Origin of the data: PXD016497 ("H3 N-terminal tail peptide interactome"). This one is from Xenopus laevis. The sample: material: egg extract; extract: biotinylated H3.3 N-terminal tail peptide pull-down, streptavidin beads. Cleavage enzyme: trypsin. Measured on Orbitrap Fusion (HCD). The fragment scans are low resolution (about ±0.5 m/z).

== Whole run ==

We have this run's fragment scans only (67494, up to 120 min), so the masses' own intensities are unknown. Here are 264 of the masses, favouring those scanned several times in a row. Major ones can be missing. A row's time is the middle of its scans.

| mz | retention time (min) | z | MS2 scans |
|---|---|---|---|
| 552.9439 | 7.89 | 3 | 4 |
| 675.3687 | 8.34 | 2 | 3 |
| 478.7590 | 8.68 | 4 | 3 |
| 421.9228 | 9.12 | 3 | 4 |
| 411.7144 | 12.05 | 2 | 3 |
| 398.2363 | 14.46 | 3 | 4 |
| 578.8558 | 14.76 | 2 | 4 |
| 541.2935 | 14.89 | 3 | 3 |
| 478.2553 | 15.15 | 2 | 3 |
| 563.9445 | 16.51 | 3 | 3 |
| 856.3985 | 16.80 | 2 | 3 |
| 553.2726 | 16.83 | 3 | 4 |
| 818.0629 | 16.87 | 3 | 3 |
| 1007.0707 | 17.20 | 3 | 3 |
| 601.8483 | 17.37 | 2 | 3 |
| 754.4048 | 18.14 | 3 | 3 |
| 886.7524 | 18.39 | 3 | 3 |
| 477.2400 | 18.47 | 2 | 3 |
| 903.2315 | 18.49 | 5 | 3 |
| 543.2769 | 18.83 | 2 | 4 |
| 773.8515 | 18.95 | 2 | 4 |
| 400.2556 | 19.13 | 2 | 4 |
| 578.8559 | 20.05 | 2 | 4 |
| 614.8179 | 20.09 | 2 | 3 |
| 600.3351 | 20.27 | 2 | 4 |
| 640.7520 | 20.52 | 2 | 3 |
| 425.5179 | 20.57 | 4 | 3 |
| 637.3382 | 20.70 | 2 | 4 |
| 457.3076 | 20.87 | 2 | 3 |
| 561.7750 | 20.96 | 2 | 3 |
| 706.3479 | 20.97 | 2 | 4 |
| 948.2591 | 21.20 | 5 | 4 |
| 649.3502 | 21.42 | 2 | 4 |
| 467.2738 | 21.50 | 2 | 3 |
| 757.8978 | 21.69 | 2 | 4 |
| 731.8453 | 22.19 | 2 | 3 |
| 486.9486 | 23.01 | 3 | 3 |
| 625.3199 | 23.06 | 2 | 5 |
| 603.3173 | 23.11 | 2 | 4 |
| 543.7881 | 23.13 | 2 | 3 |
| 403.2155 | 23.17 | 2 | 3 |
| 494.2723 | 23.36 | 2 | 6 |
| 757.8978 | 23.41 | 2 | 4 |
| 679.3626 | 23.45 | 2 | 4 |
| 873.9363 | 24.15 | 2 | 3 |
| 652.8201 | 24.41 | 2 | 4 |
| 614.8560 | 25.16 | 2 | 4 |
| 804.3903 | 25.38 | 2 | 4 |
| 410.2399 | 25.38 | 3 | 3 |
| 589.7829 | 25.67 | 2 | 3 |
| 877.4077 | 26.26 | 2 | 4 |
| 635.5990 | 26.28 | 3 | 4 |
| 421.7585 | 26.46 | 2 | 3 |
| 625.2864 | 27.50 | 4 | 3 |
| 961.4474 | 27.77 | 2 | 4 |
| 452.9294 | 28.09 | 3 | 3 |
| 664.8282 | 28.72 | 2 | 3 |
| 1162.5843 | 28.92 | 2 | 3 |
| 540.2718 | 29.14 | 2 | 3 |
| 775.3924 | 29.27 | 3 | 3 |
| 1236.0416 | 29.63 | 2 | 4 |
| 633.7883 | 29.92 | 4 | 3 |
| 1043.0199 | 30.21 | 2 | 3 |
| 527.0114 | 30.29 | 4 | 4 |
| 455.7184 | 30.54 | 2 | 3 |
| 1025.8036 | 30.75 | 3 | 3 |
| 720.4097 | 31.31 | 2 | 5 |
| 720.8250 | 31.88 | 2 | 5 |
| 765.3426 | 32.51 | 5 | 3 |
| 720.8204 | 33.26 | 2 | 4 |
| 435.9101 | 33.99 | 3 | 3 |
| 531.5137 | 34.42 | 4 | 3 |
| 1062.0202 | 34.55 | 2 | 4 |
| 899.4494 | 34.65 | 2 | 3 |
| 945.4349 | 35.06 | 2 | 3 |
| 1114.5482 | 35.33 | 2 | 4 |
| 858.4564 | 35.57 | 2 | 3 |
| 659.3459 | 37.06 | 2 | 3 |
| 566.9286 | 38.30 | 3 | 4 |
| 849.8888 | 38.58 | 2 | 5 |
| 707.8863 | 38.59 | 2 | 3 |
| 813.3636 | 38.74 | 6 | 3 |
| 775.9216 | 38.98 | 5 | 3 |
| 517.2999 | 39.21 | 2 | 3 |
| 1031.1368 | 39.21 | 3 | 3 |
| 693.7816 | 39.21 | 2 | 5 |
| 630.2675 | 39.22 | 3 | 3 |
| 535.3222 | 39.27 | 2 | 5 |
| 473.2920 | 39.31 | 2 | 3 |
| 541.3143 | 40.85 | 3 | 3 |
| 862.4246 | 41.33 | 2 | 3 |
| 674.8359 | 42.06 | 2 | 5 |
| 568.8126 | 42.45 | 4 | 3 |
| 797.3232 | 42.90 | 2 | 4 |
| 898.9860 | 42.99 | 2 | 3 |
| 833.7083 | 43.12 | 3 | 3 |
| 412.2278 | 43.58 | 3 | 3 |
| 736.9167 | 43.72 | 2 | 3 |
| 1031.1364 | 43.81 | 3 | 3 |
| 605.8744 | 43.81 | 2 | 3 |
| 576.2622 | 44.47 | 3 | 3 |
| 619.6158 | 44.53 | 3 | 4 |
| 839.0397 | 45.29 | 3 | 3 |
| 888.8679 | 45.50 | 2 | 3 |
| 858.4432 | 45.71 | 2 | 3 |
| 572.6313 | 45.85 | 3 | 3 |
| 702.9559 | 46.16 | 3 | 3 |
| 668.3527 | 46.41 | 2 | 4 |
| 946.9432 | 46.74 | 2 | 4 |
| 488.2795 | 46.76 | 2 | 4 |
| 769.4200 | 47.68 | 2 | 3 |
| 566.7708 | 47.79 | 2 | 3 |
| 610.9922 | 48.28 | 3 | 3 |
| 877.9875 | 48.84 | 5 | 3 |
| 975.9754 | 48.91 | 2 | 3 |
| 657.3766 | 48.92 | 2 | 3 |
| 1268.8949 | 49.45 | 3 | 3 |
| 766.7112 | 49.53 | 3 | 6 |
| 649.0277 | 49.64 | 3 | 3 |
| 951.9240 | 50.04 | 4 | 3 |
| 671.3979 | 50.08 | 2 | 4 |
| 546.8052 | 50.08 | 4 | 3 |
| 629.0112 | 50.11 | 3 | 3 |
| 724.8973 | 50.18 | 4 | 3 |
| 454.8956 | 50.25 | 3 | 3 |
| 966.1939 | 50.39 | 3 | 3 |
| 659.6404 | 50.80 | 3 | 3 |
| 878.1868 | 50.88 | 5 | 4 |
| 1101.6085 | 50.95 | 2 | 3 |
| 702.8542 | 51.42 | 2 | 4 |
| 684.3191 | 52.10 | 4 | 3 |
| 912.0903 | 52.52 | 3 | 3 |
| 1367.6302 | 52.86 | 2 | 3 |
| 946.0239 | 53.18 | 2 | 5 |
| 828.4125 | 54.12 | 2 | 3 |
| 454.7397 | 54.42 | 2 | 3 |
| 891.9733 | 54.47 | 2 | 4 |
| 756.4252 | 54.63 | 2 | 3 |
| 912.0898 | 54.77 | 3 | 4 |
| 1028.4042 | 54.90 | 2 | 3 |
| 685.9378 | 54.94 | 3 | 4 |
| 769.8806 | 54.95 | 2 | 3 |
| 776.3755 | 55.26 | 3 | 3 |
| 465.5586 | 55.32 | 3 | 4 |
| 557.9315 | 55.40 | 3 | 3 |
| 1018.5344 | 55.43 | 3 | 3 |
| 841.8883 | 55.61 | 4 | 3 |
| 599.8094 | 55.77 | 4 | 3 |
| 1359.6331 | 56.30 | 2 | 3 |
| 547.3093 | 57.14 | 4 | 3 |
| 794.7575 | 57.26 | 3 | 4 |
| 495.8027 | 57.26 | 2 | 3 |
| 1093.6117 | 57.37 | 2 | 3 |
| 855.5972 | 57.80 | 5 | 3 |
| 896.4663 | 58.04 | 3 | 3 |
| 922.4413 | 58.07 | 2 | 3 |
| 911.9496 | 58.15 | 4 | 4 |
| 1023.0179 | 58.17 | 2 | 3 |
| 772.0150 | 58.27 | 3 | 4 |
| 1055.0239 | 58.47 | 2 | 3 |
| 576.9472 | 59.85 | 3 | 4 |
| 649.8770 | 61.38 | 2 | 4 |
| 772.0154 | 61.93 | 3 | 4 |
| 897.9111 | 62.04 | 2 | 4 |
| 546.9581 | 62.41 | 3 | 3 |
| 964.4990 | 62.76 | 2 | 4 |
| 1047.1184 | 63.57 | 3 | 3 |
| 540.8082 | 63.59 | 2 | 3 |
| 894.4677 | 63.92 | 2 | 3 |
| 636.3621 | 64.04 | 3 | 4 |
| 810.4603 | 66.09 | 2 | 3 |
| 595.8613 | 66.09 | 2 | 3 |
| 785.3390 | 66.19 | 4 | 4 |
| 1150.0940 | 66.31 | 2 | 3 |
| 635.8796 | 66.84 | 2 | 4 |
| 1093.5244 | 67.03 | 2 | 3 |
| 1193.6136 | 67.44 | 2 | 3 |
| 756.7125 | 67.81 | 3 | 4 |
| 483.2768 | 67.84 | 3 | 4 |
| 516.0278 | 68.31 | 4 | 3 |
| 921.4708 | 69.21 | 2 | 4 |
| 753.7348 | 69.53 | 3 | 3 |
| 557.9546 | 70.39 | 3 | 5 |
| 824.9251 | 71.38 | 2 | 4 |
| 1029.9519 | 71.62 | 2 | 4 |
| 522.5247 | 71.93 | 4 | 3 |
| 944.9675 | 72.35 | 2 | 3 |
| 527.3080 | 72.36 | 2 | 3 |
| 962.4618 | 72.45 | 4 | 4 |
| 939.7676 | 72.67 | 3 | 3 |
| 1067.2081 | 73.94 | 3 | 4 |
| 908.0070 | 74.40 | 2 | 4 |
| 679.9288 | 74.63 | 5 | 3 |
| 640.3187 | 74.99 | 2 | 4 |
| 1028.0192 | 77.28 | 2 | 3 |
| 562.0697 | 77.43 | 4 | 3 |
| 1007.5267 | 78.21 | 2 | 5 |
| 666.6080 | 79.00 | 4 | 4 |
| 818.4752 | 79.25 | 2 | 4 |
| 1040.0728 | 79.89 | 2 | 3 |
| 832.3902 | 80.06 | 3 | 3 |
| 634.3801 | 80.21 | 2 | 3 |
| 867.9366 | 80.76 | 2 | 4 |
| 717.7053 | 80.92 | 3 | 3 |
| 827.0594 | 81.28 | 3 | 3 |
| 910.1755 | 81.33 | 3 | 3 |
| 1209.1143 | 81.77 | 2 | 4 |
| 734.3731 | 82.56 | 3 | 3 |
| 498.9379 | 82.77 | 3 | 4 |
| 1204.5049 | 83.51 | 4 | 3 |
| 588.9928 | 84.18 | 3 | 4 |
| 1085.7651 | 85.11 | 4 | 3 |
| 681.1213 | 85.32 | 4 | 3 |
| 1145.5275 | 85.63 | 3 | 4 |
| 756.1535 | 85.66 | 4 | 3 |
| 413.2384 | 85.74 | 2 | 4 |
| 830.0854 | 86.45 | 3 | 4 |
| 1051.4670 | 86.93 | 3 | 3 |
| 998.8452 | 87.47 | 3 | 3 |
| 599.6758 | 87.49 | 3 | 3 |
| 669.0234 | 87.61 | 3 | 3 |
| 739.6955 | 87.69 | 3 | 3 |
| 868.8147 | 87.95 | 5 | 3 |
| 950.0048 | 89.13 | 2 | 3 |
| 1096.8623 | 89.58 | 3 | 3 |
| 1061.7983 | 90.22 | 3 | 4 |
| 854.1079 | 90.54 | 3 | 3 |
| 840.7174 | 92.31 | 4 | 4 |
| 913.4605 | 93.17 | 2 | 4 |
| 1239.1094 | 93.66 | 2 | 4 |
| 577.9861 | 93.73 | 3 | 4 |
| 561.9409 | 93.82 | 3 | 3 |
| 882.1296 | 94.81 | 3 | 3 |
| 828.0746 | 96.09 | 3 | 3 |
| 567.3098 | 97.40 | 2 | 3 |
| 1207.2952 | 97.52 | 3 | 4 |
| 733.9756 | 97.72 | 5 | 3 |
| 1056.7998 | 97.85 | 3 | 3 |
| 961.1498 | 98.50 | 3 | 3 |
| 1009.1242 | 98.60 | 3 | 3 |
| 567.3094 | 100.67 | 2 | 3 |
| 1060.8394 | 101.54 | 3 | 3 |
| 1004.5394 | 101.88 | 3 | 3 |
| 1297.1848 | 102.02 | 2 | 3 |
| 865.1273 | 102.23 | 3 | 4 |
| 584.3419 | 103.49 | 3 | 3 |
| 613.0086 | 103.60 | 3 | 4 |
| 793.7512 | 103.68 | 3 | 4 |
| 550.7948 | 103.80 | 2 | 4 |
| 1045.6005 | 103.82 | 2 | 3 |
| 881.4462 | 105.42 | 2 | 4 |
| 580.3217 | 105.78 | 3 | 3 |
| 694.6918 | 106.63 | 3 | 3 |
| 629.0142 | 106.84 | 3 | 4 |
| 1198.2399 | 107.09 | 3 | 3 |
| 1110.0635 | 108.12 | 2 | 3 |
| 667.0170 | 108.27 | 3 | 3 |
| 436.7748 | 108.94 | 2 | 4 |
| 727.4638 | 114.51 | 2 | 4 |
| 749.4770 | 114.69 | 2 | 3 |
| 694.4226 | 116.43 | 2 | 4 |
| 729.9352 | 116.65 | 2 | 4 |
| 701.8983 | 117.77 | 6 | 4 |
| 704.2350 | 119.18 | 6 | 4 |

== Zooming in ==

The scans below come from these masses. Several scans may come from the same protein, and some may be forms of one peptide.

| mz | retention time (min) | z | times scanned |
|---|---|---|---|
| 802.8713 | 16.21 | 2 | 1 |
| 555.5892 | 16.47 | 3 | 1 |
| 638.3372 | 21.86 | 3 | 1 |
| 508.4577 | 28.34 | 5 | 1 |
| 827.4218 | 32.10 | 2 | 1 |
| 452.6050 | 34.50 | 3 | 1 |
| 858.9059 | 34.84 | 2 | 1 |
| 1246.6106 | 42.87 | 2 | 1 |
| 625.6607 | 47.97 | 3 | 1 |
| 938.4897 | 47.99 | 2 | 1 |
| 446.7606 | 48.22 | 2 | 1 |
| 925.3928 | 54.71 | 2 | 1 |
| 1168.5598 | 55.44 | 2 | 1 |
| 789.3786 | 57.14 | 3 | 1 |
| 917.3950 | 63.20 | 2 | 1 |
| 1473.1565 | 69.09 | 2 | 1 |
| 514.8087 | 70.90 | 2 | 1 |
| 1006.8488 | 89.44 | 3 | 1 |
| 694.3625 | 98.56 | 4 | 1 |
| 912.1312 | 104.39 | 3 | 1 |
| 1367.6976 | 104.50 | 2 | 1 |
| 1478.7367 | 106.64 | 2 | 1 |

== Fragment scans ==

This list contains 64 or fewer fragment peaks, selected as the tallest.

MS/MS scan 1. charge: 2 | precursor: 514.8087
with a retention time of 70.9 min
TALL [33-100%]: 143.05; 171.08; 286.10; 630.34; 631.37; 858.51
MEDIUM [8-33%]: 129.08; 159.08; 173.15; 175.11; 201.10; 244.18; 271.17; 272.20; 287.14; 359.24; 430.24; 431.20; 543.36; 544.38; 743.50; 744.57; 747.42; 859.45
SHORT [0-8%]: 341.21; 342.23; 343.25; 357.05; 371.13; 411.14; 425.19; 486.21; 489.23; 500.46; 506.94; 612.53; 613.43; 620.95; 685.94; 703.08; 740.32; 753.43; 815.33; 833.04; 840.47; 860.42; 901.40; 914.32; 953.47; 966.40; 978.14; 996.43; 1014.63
Fragment annotation: 175.11: y1, 359.24: y3, 430.24: y4, 543.36: y5, 630.34: y6, 743.50: y7, 858.51: y8, 171.08: b2, 286.10: b3, 486.21: b5, 271.17: y2-17, 341.21: y3-18, 342.23: y3-17, 612.53: y6-18, 613.43: y6-17, 840.47: y8-18, 143.05: a2, 371.13: a4, 431.20: y4 13C, 544.38: y5 13C, 631.37: y6 13C, 859.45: y8 13C
Peptide call: GLDISLAALR
How sure: very high

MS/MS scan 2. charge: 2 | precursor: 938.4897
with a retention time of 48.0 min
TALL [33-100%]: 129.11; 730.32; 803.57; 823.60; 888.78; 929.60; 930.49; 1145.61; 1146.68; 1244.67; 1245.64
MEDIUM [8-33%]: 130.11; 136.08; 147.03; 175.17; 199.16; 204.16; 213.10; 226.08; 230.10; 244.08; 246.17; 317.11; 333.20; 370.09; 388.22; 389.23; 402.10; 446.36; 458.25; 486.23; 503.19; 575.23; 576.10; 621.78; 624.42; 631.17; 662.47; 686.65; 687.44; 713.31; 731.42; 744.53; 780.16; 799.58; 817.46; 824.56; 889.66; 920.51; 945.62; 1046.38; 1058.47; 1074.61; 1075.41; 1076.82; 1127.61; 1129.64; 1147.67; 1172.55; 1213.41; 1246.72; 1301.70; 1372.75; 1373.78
Fragment annotation: 147.03: y1, 246.17: y2, 333.20: y3, 446.36: y4, 575.23: y5, 817.46: y7, 945.62: y8, 1074.61: y9, 1145.61: y10, 1244.67: y11, 1372.75: y12, 744.53: y13(2+), 780.16: y14(2+), 823.60: y15(2+), 230.10: b2, 317.11: b3, 388.22: b4, 503.19: b5, 631.17: b6, 730.32: b7, 1058.47: b10, 129.11: y1-18, 1127.61: y10-18, 213.10: b2-17, 370.09: b4-18, 486.23: b5-17, 713.31: b7-17, 731.42: b7 13C, 1146.68: y10 13C
Peptide call: NDSADKVAEKLEELSVK at M+1
How sure: very high

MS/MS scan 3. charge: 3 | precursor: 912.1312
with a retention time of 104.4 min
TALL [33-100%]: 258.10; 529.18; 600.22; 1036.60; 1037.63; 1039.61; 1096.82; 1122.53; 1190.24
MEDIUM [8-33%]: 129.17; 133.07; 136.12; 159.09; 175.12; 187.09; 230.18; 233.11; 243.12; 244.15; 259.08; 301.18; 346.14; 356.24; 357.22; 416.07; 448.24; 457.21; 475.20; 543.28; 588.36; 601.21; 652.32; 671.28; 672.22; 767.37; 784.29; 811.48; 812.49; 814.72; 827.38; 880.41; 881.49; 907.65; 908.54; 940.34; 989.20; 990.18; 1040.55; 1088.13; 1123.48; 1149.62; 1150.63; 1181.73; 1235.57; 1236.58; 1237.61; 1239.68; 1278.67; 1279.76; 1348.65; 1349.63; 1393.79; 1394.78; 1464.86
Fragment annotation: 175.12: y1, 811.48: y7, 1036.60: y9, 1149.62: y10, 1278.67: y11, 1393.79: y12, 1464.86: y13, 814.72: y14(2+), 907.65: y16(2+), 989.20: y17(2+), 1039.61: y18(2+), 1096.82: y19(2+), 258.10: b2, 357.22: b3, 543.28: b4, 671.28: b11(2+), 784.29: b13-18(2+), 230.18: a2, 136.12: imm. Y, 159.09: imm. W, 812.49: y7 13C, 1037.63: y9 13C, 1150.63: y10 13C, 1279.76: y11 13C, 1394.78: y12 13C
Peptide call: AWVWNTYADYADELPKPELLAIR
How sure: very high

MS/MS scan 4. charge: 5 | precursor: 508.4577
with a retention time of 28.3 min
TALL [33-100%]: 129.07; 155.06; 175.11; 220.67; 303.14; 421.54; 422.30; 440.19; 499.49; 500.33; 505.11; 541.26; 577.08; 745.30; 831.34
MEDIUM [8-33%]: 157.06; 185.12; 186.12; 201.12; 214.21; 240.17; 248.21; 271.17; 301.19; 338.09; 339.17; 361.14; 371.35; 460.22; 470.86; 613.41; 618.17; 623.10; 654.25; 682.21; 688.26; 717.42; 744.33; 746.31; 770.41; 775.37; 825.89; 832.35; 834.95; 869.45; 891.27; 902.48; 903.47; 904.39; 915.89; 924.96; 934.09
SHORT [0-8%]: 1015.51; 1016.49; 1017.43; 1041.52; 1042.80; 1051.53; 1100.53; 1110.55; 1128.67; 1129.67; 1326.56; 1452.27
Fragment annotation: 175.11: y1, 303.14: y3, 440.19: y4, 220.67: y4(2+), 541.26: y5, 271.17: y5(2+), 654.25: y6, 371.35: y7(2+), 770.41: y14(2+), 1128.67: b10, 157.06: y1-18, 422.30: y4-18, 1110.55: b10-18, 934.09: b17-18(2+), 301.19: a3, 1100.53: a10, 825.89: b15-18(2+) or y15-18(2+), 834.95: y15(2+) or b15(2+), 891.27: y16(2+) or b16-17(2+), 505.11: parent-18(5+), 1129.67: b10 13C
Peptide call: QAEQDGKLEEERLAAESITHGAR
How sure: very high

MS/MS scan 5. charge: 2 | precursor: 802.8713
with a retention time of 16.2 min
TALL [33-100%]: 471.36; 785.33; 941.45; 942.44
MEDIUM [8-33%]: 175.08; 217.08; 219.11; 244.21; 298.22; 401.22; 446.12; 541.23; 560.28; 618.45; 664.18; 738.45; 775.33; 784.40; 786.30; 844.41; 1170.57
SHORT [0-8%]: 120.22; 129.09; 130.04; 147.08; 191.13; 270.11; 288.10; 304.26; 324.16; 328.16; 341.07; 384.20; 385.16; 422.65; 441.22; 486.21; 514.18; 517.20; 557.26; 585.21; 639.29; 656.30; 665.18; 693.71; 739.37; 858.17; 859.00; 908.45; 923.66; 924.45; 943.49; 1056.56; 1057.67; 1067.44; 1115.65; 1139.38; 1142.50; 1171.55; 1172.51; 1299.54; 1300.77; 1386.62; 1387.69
Fragment annotation: 175.08: y1, 304.26: y2, 618.45: y4, 844.41: y6, 422.65: y6(2+), 941.45: y7, 471.36: y7(2+), 1056.56: y8, 1170.57: y9, 1299.54: y10, 1386.62: y11, 693.71: y11(2+), 219.11: b2, 664.18: b6, 288.10: b3-18, 191.13: a2, 942.44: y7 13C, 1057.67: y8 13C, 1171.55: y9 13C
Peptide call: FASENDPPEWKER
How sure: very high

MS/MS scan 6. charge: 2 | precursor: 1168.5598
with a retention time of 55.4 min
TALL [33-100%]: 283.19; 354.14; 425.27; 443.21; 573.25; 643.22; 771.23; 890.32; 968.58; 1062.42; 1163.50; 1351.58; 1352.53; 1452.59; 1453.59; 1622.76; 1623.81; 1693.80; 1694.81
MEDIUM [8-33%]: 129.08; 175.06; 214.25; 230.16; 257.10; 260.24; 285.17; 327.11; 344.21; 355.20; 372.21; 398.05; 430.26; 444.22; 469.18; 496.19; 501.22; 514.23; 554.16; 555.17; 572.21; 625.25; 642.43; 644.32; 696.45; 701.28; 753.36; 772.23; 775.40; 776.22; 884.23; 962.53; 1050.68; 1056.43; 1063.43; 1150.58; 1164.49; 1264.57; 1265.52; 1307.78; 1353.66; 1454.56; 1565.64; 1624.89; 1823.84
Fragment annotation: 260.24: y2, 573.25: y5, 775.40: y7, 890.32: y8, 1062.42: y10, 1163.50: y11, 1264.57: y12, 1351.58: y13, 1452.59: y14, 1565.64: y15, 1622.76: y16, 1693.80: y17, 285.17: b4, 372.21: b5, 443.21: b6, 514.23: b7, 643.22: b8, 771.23: b10, 129.08: y1-18, 354.14: b5-18, 425.27: b6-18, 496.19: b7-18, 625.25: b8-18, 753.36: b10-18, 257.10: a4, 344.21: a5, 772.23: b10 13C, 776.22: y7 13C, 1063.43: y10 13C, 1164.49: y11 13C, 1352.53: y13 13C, 1623.81: y16 13C, 1694.81: y17 13C
Peptide call: AAAASAAEAGITSTTGDDSDEALLK
How sure: very high

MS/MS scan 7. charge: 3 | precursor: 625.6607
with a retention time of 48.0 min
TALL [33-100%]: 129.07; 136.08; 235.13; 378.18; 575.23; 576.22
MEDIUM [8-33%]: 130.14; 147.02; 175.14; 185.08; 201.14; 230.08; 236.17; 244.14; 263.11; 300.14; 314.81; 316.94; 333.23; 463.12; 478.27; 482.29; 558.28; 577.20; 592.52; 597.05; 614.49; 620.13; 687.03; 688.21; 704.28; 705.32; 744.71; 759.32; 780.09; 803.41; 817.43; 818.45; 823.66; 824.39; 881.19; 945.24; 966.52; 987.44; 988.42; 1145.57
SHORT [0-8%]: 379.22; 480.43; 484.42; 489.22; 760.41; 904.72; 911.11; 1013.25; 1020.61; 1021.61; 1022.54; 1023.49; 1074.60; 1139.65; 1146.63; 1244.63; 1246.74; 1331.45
Fragment annotation: 147.02: y1, 333.23: y3, 575.23: y5, 704.28: y6, 817.43: y7, 1074.60: y9, 1145.57: y10, 1244.63: y11, 687.03: y12(2+), 744.71: y13(2+), 780.09: y14(2+), 823.66: y15(2+), 881.19: y16(2+), 230.08: b2, 316.94: b3, 129.07: y1-18, 558.28: y5-17, 576.22: y5 13C, 705.32: y6 13C, 818.45: y7 13C, 1146.63: y10 13C
Peptide call: NDSADKVAEKLEELSVK
How sure: very high

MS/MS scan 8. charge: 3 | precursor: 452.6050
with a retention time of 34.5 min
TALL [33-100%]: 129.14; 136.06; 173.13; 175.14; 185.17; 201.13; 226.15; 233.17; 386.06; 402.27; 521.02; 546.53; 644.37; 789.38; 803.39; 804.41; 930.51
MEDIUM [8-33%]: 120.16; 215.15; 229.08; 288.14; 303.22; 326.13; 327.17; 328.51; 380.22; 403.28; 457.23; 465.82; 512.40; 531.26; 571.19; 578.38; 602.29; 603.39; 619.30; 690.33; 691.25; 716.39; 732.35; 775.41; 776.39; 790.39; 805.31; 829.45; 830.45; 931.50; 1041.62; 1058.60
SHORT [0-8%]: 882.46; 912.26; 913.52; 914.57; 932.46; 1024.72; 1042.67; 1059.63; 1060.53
Fragment annotation: 175.14: y1, 303.22: y2, 402.27: y3, 602.29: y5, 716.39: y6, 829.45: y7, 930.51: y8, 465.82: y8(2+), 1058.60: y9, 578.38: y10(2+), 386.06: y10(3+), 201.13: b2, 913.52: y8-17, 173.13: a2, 457.23: y8-17(2+) or y8-18(2+), 403.28: y3 13C, 830.45: y7 13C, 914.57: y8-17 13C, 931.50: y8 13C, 1059.63: y9 13C
Peptide call: LSPQTLNSIVKR
How sure: very high

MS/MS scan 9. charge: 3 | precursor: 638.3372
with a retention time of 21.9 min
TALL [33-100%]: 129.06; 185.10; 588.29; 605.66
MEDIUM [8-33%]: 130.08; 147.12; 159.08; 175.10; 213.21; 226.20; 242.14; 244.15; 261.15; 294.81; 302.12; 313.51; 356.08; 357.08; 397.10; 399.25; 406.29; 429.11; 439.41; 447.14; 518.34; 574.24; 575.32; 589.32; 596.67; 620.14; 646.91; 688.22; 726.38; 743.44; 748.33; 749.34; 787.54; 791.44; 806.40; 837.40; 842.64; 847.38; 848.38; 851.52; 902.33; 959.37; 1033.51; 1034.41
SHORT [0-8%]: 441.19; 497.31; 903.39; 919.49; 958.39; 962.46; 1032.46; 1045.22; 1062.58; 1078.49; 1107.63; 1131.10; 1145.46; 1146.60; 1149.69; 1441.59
Fragment annotation: none made
Peptide call: none found

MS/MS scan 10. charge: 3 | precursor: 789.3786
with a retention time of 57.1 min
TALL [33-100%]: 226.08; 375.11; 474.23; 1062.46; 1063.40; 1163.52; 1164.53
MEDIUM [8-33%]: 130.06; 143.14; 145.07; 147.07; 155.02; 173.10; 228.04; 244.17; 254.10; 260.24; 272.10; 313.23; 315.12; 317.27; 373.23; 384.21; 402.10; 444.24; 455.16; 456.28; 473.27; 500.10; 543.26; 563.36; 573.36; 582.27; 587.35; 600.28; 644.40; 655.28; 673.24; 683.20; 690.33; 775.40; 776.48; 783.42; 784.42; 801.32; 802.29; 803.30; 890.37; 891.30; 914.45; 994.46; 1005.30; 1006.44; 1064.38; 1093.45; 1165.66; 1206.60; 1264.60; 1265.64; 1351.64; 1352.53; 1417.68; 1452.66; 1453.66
Fragment annotation: 147.07: y1, 260.24: y2, 373.23: y3, 444.24: y4, 573.36: y5, 775.40: y7, 890.37: y8, 1005.30: y9, 1062.46: y10, 1163.52: y11, 582.27: y11(2+), 1264.60: y12, 1351.64: y13, 1452.66: y14, 173.10: b2, 244.17: b3, 315.12: b4, 402.10: b5, 473.27: b6, 673.24: b8, 801.32: b10, 914.45: b11, 130.06: y1-17, 155.02: b2-18, 226.08: b3-18, 384.21: b5-18, 455.16: b6-18, 655.28: b8-18, 145.07: a2, 776.48: y7 13C, 891.30: y8 13C, 1006.44: y9 13C, 1063.40: y10 13C, 1265.64: y12 13C, 1453.66: y14 13C
Peptide call: ATAASAAEAGITSTTGDDSDEALLK
How sure: very high

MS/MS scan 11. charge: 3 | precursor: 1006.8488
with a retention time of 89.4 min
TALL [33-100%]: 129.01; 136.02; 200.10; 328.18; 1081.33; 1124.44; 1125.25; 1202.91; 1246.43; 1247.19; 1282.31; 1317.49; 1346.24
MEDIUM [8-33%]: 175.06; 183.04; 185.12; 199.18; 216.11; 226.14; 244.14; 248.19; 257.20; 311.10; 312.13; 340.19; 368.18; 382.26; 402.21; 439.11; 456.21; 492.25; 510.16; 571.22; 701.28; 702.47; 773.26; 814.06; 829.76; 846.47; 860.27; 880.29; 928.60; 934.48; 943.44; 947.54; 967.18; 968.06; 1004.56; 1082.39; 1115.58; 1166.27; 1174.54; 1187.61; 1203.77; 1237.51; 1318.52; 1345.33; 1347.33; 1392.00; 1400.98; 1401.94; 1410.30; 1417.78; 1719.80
Fragment annotation: 248.19: y2, 492.25: y4, 846.47: y7, 860.27: y16(2+), 967.18: y18(2+), 1081.33: y20(2+), 1124.44: y21(2+), 1174.54: y22(2+), 1202.91: y23(2+), 1246.43: y24(2+), 200.10: b2, 328.18: b3, 456.21: b5, 129.01: y1-18, 943.44: y8-18, 1115.58: y21-18(2+), 183.04: b2-17, 368.18: b4-17, 439.11: b5-17, 510.16: b6-17, 311.10: b3-17 or y5(2+), 1317.49: y26(2+) or y11
Peptide call: AQQGAASGVSPMTLGTGEGKEVDILQMLTK at M+1
How sure: high

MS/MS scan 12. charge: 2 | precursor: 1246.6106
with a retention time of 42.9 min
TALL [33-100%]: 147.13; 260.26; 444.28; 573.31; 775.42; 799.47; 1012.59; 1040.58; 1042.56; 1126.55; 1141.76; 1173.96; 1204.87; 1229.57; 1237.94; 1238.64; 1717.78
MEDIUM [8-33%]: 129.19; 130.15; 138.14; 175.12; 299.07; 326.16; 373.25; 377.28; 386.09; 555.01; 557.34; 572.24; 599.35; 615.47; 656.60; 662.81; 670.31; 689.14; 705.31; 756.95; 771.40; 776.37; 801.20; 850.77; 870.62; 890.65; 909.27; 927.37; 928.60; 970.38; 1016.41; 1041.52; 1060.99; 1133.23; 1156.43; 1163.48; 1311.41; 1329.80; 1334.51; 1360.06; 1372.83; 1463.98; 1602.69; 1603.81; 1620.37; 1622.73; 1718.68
Compared with scan 6, this peptide measures about 156.10 Da heavier. Recurring here: scan 6's y2, y5, y7, y8, y11 and y16. Shifted by that mass: that scan's b6 to 599.35 (b7 here), b7 to 670.31 (b8 here), b8 to 799.47 (b9 here), b10 to 927.37 (b11 here).
Fragment annotation: 147.13: y1, 260.26: y2, 373.25: y3, 444.28: y4, 573.31: y5, 775.42: y7, 890.65: y8, 1163.48: y11, 1622.73: y16, 1133.23: y24(2+), 299.07: b3, 599.35: b7, 670.31: b8, 799.47: b9, 870.62: b10, 927.37: b11, 1040.58: b12, 1141.76: b13, 1329.80: b15, 1602.69: b18, 1717.78: b19, 129.19: a1, 771.40: a9, 1012.59: a12, 1237.94: parent-18(2+), 776.37: y7 13C, 1041.52: b12 13C, 1603.81: b18 13C, 1718.68: b19 13C
Peptide call: RAAAASAAEAGITSTTGDDSDEALLK
How sure: very high

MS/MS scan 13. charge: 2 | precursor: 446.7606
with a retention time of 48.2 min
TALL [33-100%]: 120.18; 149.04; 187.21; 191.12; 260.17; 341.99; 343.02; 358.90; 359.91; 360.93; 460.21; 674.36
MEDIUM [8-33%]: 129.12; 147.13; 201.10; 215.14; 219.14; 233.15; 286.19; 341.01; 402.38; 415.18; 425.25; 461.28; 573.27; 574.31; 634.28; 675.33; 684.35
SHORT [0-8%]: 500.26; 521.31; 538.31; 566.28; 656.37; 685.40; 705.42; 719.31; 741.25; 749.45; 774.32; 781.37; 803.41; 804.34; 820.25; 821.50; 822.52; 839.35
Fragment annotation: 147.13: y1, 260.17: y2, 460.21: y4, 573.27: y5, 674.36: y6, 821.50: y7, 219.14: b2, 129.12: y1-18, 656.37: y6-18, 803.41: y7-18, 804.34: y7-17, 402.38: y7-18(2+), 201.10: b2-18, 415.18: b4-18, 191.12: a2, 120.18: imm. F, 461.28: y4 13C, 574.31: y5 13C
Peptide call: AFTLAELK
How sure: very high

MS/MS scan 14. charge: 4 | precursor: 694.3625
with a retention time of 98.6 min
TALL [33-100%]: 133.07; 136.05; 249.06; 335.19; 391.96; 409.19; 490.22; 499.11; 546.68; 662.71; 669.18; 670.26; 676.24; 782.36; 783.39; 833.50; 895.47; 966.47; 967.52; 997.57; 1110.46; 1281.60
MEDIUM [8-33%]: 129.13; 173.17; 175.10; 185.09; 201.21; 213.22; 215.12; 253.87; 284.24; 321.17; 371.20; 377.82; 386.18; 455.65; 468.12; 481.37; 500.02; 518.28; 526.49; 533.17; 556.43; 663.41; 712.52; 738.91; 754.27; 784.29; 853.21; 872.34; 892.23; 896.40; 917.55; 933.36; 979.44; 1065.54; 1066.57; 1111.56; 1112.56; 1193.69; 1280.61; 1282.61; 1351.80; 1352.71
Fragment annotation: 284.24: y2, 371.20: y3, 518.28: y4, 895.47: y7, 966.47: y8, 1065.54: y9, 533.17: y9(2+), 1280.61: y11, 1351.80: y12, 676.24: y12(2+), 933.36: y17(2+), 409.19: b3, 253.87: b4(2+), 669.18: b5, 335.19: b5(2+), 455.65: b7(2+), 1110.46: b9, 712.52: b12(2+), 979.44: b8-18, 738.91: b13-18(2+), 129.13: a1, 391.96: b6(2+) or y6(2+), 499.11: b13(3+) or b8(2+), 782.36: y6 or b6, 1193.69: y10 or b21-18(2+), 136.05: imm. Y, 670.26: b5 13C, 896.40: y7 13C, 967.52: y8 13C, 1111.56: b9 13C
Peptide call: RHDPYIQSIVDVASQVALYTFSHK
How sure: very high

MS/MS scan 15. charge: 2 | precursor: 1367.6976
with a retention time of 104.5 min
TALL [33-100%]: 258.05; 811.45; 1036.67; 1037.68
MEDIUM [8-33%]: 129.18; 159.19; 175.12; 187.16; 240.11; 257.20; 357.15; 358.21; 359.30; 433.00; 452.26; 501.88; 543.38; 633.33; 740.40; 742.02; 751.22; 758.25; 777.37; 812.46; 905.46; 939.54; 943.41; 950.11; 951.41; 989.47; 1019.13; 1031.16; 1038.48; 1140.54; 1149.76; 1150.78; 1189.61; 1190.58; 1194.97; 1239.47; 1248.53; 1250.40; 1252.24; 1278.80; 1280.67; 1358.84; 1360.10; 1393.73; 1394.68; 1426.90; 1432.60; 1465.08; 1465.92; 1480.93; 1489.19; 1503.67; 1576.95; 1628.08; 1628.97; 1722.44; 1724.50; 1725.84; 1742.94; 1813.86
The same neutral mass as scan 3, in a different charge state and at about the same time. Shared peaks include that scan's b4, y1, y7, y9, y10, y11, y12 and y13.
Fragment annotation: 175.12: y1, 811.45: y7, 939.54: y8, 1036.67: y9, 1149.76: y10, 1278.80: y11, 1393.73: y12, 1465.08: y13, 1628.08: y14, 1742.94: y15, 1813.86: y16, 1189.61: y20(2+), 1239.47: y21(2+), 258.05: b2, 357.15: b3, 543.38: b4, 758.25: b6, 1280.67: b22(2+), 1725.84: y15-17, 240.11: b2-18, 740.40: b6-18, 1358.84: parent-18(2+), 159.19: imm. W, 812.46: y7 13C, 1037.68: y9 13C, 1150.78: y10 13C, 1394.68: y12 13C, 1465.92: y13 13C, 1628.97: y14 13C
Peptide call: AWVWNTYADYADELPKPELLAIR
How sure: very high

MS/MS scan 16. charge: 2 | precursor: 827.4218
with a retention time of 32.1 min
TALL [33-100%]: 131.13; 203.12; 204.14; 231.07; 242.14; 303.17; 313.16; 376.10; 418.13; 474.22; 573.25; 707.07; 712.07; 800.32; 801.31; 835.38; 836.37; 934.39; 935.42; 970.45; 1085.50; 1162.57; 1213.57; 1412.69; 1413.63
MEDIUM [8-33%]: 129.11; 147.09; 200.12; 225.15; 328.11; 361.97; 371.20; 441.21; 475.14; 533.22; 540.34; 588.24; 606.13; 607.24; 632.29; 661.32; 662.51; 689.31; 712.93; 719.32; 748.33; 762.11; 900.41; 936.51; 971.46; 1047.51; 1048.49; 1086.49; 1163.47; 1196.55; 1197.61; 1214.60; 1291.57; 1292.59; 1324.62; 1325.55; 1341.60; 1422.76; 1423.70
Fragment annotation: 147.09: y1, 371.20: y3, 474.22: y4, 573.25: y5, 800.32: y7, 970.45: y9, 1085.50: y10, 1213.57: y11, 1341.60: y12, 1412.69: y13, 707.07: y13(2+), 242.14: b2, 313.16: b3, 441.21: b4, 129.11: y1-18, 1196.55: y11-17, 1324.62: y12-17, 225.15: b2-17, 1162.57: b11-18, 475.14: y4 13C, 801.31: y7 13C, 971.46: y9 13C, 1086.49: y10 13C, 1163.47: b11-18 13C, 1197.61: y11-17 13C, 1214.60: y11 13C, 1325.55: y12-17 13C, 1413.63: y13 13C
Peptide call: LQAQQDAVNIVCHSK
How sure: very high

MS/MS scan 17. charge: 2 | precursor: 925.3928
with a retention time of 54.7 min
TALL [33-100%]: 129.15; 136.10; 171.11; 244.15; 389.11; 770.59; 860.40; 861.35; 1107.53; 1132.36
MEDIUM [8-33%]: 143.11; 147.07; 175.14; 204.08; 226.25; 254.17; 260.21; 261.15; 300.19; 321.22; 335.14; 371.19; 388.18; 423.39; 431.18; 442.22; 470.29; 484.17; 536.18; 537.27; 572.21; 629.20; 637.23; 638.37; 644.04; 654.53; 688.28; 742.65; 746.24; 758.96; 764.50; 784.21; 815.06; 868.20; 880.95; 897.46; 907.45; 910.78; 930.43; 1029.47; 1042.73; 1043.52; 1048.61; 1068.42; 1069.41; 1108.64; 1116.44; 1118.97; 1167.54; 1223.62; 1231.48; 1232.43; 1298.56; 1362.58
Fragment annotation: 175.14: y1, 930.43: y7, 1029.47: y8, 1132.36: y9, 1231.48: y10, 1362.58: y11, 171.11: b2, 300.19: b3, 470.29: b5-18, 143.11: a2, 136.10: imm. Y
Peptide call: GLESTMVCVDNSEYM[+15.9949]R
How sure: very high

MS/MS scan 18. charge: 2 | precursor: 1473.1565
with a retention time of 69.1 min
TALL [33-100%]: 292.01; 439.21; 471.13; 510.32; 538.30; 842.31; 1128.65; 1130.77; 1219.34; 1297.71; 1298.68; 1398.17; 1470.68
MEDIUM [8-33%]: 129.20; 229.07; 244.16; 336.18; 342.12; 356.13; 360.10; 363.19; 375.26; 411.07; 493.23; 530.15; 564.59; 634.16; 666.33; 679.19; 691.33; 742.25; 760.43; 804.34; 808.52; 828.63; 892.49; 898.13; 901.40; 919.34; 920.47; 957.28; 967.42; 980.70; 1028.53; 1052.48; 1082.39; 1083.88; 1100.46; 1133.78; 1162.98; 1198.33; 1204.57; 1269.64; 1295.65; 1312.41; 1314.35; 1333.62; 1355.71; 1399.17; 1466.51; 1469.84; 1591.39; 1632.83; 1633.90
Fragment annotation: 679.19: y6, 842.31: y7, 957.28: y8, 1312.41: y11, 292.01: b3, 439.21: b4, 538.30: b5, 666.33: b6, 1028.53: b9, 1297.71: b12, 1469.84: b14, 1632.83: b15, 1133.78: b20(2+), 1333.62: b24(2+), 1398.17: b25(2+), 510.32: a5, 1269.64: a12, 1298.68: b12 13C, 1633.90: b15 13C
Peptide call: YGAFVKPQHVAVGDYPEEDYGLDDEM at M+1
How sure: moderate
Not ruled out: YGAFVKPQ[+0.9840]HVAVGDYPEEDYGLDDEM - very low
Deamidation and a 13C precursor both add about 1 Da.

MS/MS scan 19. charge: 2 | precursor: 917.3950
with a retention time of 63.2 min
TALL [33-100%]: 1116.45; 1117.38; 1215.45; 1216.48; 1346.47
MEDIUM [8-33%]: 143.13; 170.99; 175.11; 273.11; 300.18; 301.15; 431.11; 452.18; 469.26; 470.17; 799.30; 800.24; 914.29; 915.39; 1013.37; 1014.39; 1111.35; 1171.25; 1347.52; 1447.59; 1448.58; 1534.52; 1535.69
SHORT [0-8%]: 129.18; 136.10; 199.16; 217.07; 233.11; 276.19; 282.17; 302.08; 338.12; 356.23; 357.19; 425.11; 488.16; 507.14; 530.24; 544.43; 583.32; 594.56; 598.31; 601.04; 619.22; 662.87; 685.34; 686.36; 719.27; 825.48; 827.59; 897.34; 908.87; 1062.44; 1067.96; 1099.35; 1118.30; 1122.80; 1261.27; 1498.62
Against scan 17, this peptide measures about 16.00 Da lighter. Recurring here: scan 17's b2, b3 and y1. Moved by the same mass: that scan's y7 to 914.29, y8 to 1013.37, y9 to 1116.45, y10 to 1215.45, y11 to 1346.47.
Fragment annotation: 175.11: y1, 469.26: y3, 598.31: y4, 685.34: y5, 799.30: y6, 914.29: y7, 1013.37: y8, 507.14: y8(2+), 1116.45: y9, 1215.45: y10, 1346.47: y11, 1447.59: y12, 1534.52: y13, 170.99: b2, 300.18: b3, 488.16: b5, 619.22: b6, 452.18: y3-17, 897.34: y7-17, 1099.35: y9-17, 282.17: b3-18, 143.13: a2, 136.10: imm. Y, 800.24: y6 13C, 915.39: y7 13C, 1014.39: y8 13C, 1117.38: y9 13C, 1216.48: y10 13C, 1448.58: y12 13C, 1535.69: y13 13C
Peptide call: GLESTMVCVDNSEYMR
How sure: very high

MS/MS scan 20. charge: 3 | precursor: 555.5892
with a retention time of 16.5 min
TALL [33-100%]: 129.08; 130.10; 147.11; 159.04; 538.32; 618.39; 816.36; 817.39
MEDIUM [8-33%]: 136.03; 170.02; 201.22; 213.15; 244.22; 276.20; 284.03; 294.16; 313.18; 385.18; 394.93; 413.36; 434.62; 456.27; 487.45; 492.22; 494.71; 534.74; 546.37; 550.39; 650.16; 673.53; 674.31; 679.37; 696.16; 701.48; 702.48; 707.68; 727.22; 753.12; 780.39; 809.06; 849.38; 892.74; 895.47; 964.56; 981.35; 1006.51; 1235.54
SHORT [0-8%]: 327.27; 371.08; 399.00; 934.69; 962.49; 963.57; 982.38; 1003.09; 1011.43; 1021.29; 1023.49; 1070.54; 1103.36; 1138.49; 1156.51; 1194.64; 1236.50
Fragment annotation: 147.11: y1, 550.39: y5, 679.37: y6, 780.39: y7, 895.47: y8, 1023.49: y9, 1138.49: y10, 1235.54: y11, 618.39: y11(2+), 696.16: b12(2+), 129.08: y1-18, 1006.51: y9-17, 284.03: b2-17, 159.04: imm. W, 1236.50: y11 13C
Peptide call: WNEPDQDTEAGFKK
How sure: very high

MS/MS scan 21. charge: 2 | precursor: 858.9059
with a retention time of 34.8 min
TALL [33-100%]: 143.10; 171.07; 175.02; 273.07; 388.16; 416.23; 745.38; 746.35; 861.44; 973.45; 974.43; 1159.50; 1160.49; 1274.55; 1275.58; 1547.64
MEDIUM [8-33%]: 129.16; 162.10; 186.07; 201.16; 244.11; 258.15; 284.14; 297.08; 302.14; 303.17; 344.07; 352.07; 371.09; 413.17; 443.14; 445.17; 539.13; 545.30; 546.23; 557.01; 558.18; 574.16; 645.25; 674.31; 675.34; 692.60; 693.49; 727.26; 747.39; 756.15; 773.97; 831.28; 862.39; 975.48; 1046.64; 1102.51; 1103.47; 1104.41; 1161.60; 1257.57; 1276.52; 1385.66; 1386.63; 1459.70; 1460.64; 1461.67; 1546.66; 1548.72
Fragment annotation: 175.02: y1, 303.17: y2, 416.23: y3, 545.30: y4, 674.31: y5, 745.38: y6, 973.45: y8, 1102.51: y9, 1159.50: y10, 1274.55: y11, 1459.70: y13, 1546.66: y14, 773.97: y14(2+), 171.07: b2, 258.15: b3, 443.14: b5, 558.18: b6, 1257.57: y11-17, 1385.66: y12-17, 297.08: b4-18, 727.26: b8-17, 143.10: a2, 546.23: y4 13C, 675.34: y5 13C, 746.35: y6 13C, 974.43: y8 13C, 1103.47: y9 13C, 1160.49: y10 13C, 1275.58: y11 13C, 1386.63: y12-17 13C
Peptide call: AVSGQDGEIDAEELQR
How sure: very high

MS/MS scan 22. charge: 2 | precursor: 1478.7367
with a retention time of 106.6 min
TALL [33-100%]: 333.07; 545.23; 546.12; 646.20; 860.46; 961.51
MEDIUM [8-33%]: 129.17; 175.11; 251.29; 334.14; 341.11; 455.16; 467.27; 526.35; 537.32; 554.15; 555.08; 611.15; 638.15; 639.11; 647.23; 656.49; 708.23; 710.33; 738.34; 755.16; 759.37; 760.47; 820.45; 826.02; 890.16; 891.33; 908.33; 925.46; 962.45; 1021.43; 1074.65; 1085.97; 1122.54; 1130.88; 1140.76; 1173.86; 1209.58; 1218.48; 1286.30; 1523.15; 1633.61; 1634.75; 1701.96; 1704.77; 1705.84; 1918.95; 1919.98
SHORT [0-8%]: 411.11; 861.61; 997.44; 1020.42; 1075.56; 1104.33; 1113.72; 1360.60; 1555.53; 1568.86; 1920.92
Fragment annotation: 175.11: y1, 333.07: y3, 545.23: y5, 646.20: y6, 759.37: y7, 860.46: y8, 961.51: y9, 1074.65: y10, 1633.61: y15, 1704.77: y16, 1918.95: y18, 755.16: b7, 925.46: b9, 411.11: b4-17, 638.15: b6-18, 639.11: b6-17, 738.34: b7-17, 908.33: b9-17, 1020.42: b10-18, 1021.43: b10-17, 1122.54: b11-17, 546.12: y5 13C, 647.23: y6 13C, 760.47: y7 13C, 861.61: y8 13C, 962.45: y9 13C, 1075.56: y10 13C, 1634.75: y15 13C, 1705.84: y16 13C, 1919.98: y18 13C
Peptide call: SNPENNVGLITLANNCEVLTTLTPDTGR
How sure: very high

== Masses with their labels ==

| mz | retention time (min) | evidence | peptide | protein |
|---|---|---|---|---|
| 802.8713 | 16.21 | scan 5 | FASENDPPEWKER | ranbp1.S |
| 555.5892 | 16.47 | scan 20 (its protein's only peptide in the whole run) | WNEPDQDTEAGFKK | Uncharacterized protein (A0A974HWS8) (rests on one peptide) |
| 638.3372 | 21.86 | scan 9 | not assigned | - |
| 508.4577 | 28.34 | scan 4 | QAEQDGKLEEERLAAESITHGAR | tbcb.S |
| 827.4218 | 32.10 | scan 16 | LQAQQDAVNIVCHSK | psmd4.L |
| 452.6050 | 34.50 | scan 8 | LSPQTLNSIVKR | gca.L |
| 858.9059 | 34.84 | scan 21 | AVSGQDGEIDAEELQR | gca.L |
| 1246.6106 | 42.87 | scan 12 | RAAAASAAEAGITSTTGDDSDEALLK | psmd4.L |
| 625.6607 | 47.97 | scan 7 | NDSADKVAEKLEELSVK | ranbp1.S |
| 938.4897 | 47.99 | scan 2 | NDSADKVAEKLEELSVK at M+1 | ranbp1.S |
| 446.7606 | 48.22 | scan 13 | AFTLAELK | tbcb.S |
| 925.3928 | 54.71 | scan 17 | GLESTMVCVDNSEYM[+15.9949]R | psmd4.L |
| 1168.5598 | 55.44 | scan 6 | AAAASAAEAGITSTTGDDSDEALLK | psmd4.L |
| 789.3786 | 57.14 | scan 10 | ATAASAAEAGITSTTGDDSDEALLK | a variant or close relative of psmd4.L |
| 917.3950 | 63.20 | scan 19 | GLESTMVCVDNSEYMR | psmd4.L |
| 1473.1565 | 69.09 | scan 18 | YGAFVKPQHVAVGDYPEEDYGLDDEM at M+1 (uncertain) | tbcb.S |
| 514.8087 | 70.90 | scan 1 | GLDISLAALR | 5'-(N(7)-methylguanosine 5'-triphospho)-[mRNA] hydrolase (A0A974D614) |
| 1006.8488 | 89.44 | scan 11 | AQQGAASGVSPMTLGTGEGKEVDILQMLTK at M+1 | 5'-(N(7)-methylguanosine 5'-triphospho)-[mRNA] hydrolase (A0A974D614) |
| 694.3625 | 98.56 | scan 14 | RHDPYIQSIVDVASQVALYTFSHK | 5'-(N(7)-methylguanosine 5'-triphospho)-[mRNA] hydrolase (A0A974D614) |
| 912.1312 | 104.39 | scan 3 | AWVWNTYADYADELPKPELLAIR | ranbp1.S |
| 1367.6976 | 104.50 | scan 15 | AWVWNTYADYADELPKPELLAIR | ranbp1.S |
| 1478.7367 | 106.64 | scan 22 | SNPENNVGLITLANNCEVLTTLTPDTGR | psmd4.L |

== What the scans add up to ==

- Scans 1, 11 and 14: 3 peptides of 5'-(N(7)-methylguanosine 5'-triphospho)-[mRNA] hydrolase (XELAEV_18019868mg, A0A974D614). These scans cover residues 55-88 and 180-209 of its 595 residues.
- Scans 2, 3, 5, 7 and 15: 3 peptides of Ran-specific GTPase-activating protein (ranbp1.S, O42193). These scans cover residues 58-70, 119-141 and 173-189 of its 209 residues.
- Scans 4, 13 and 18: 3 peptides of MGC132396 protein (tbcb.S, Q3KPK1). These scans cover residues 32-39, 143-165 and 221-246 of its 246 residues.
- Scans 6, 10, 12, 16, 17, 19 and 22: 6 peptides of 26S proteasome non-ATPase regulatory subunit 4 (psmd4.L, A0A1L8FDD6) or of its close relatives.
- Scans 8 and 21: 2 peptides of Grancalcin L homeolog (gca.L, Q6GPL6). These scans cover residues 50-65 and 145-156 of its 207 residues.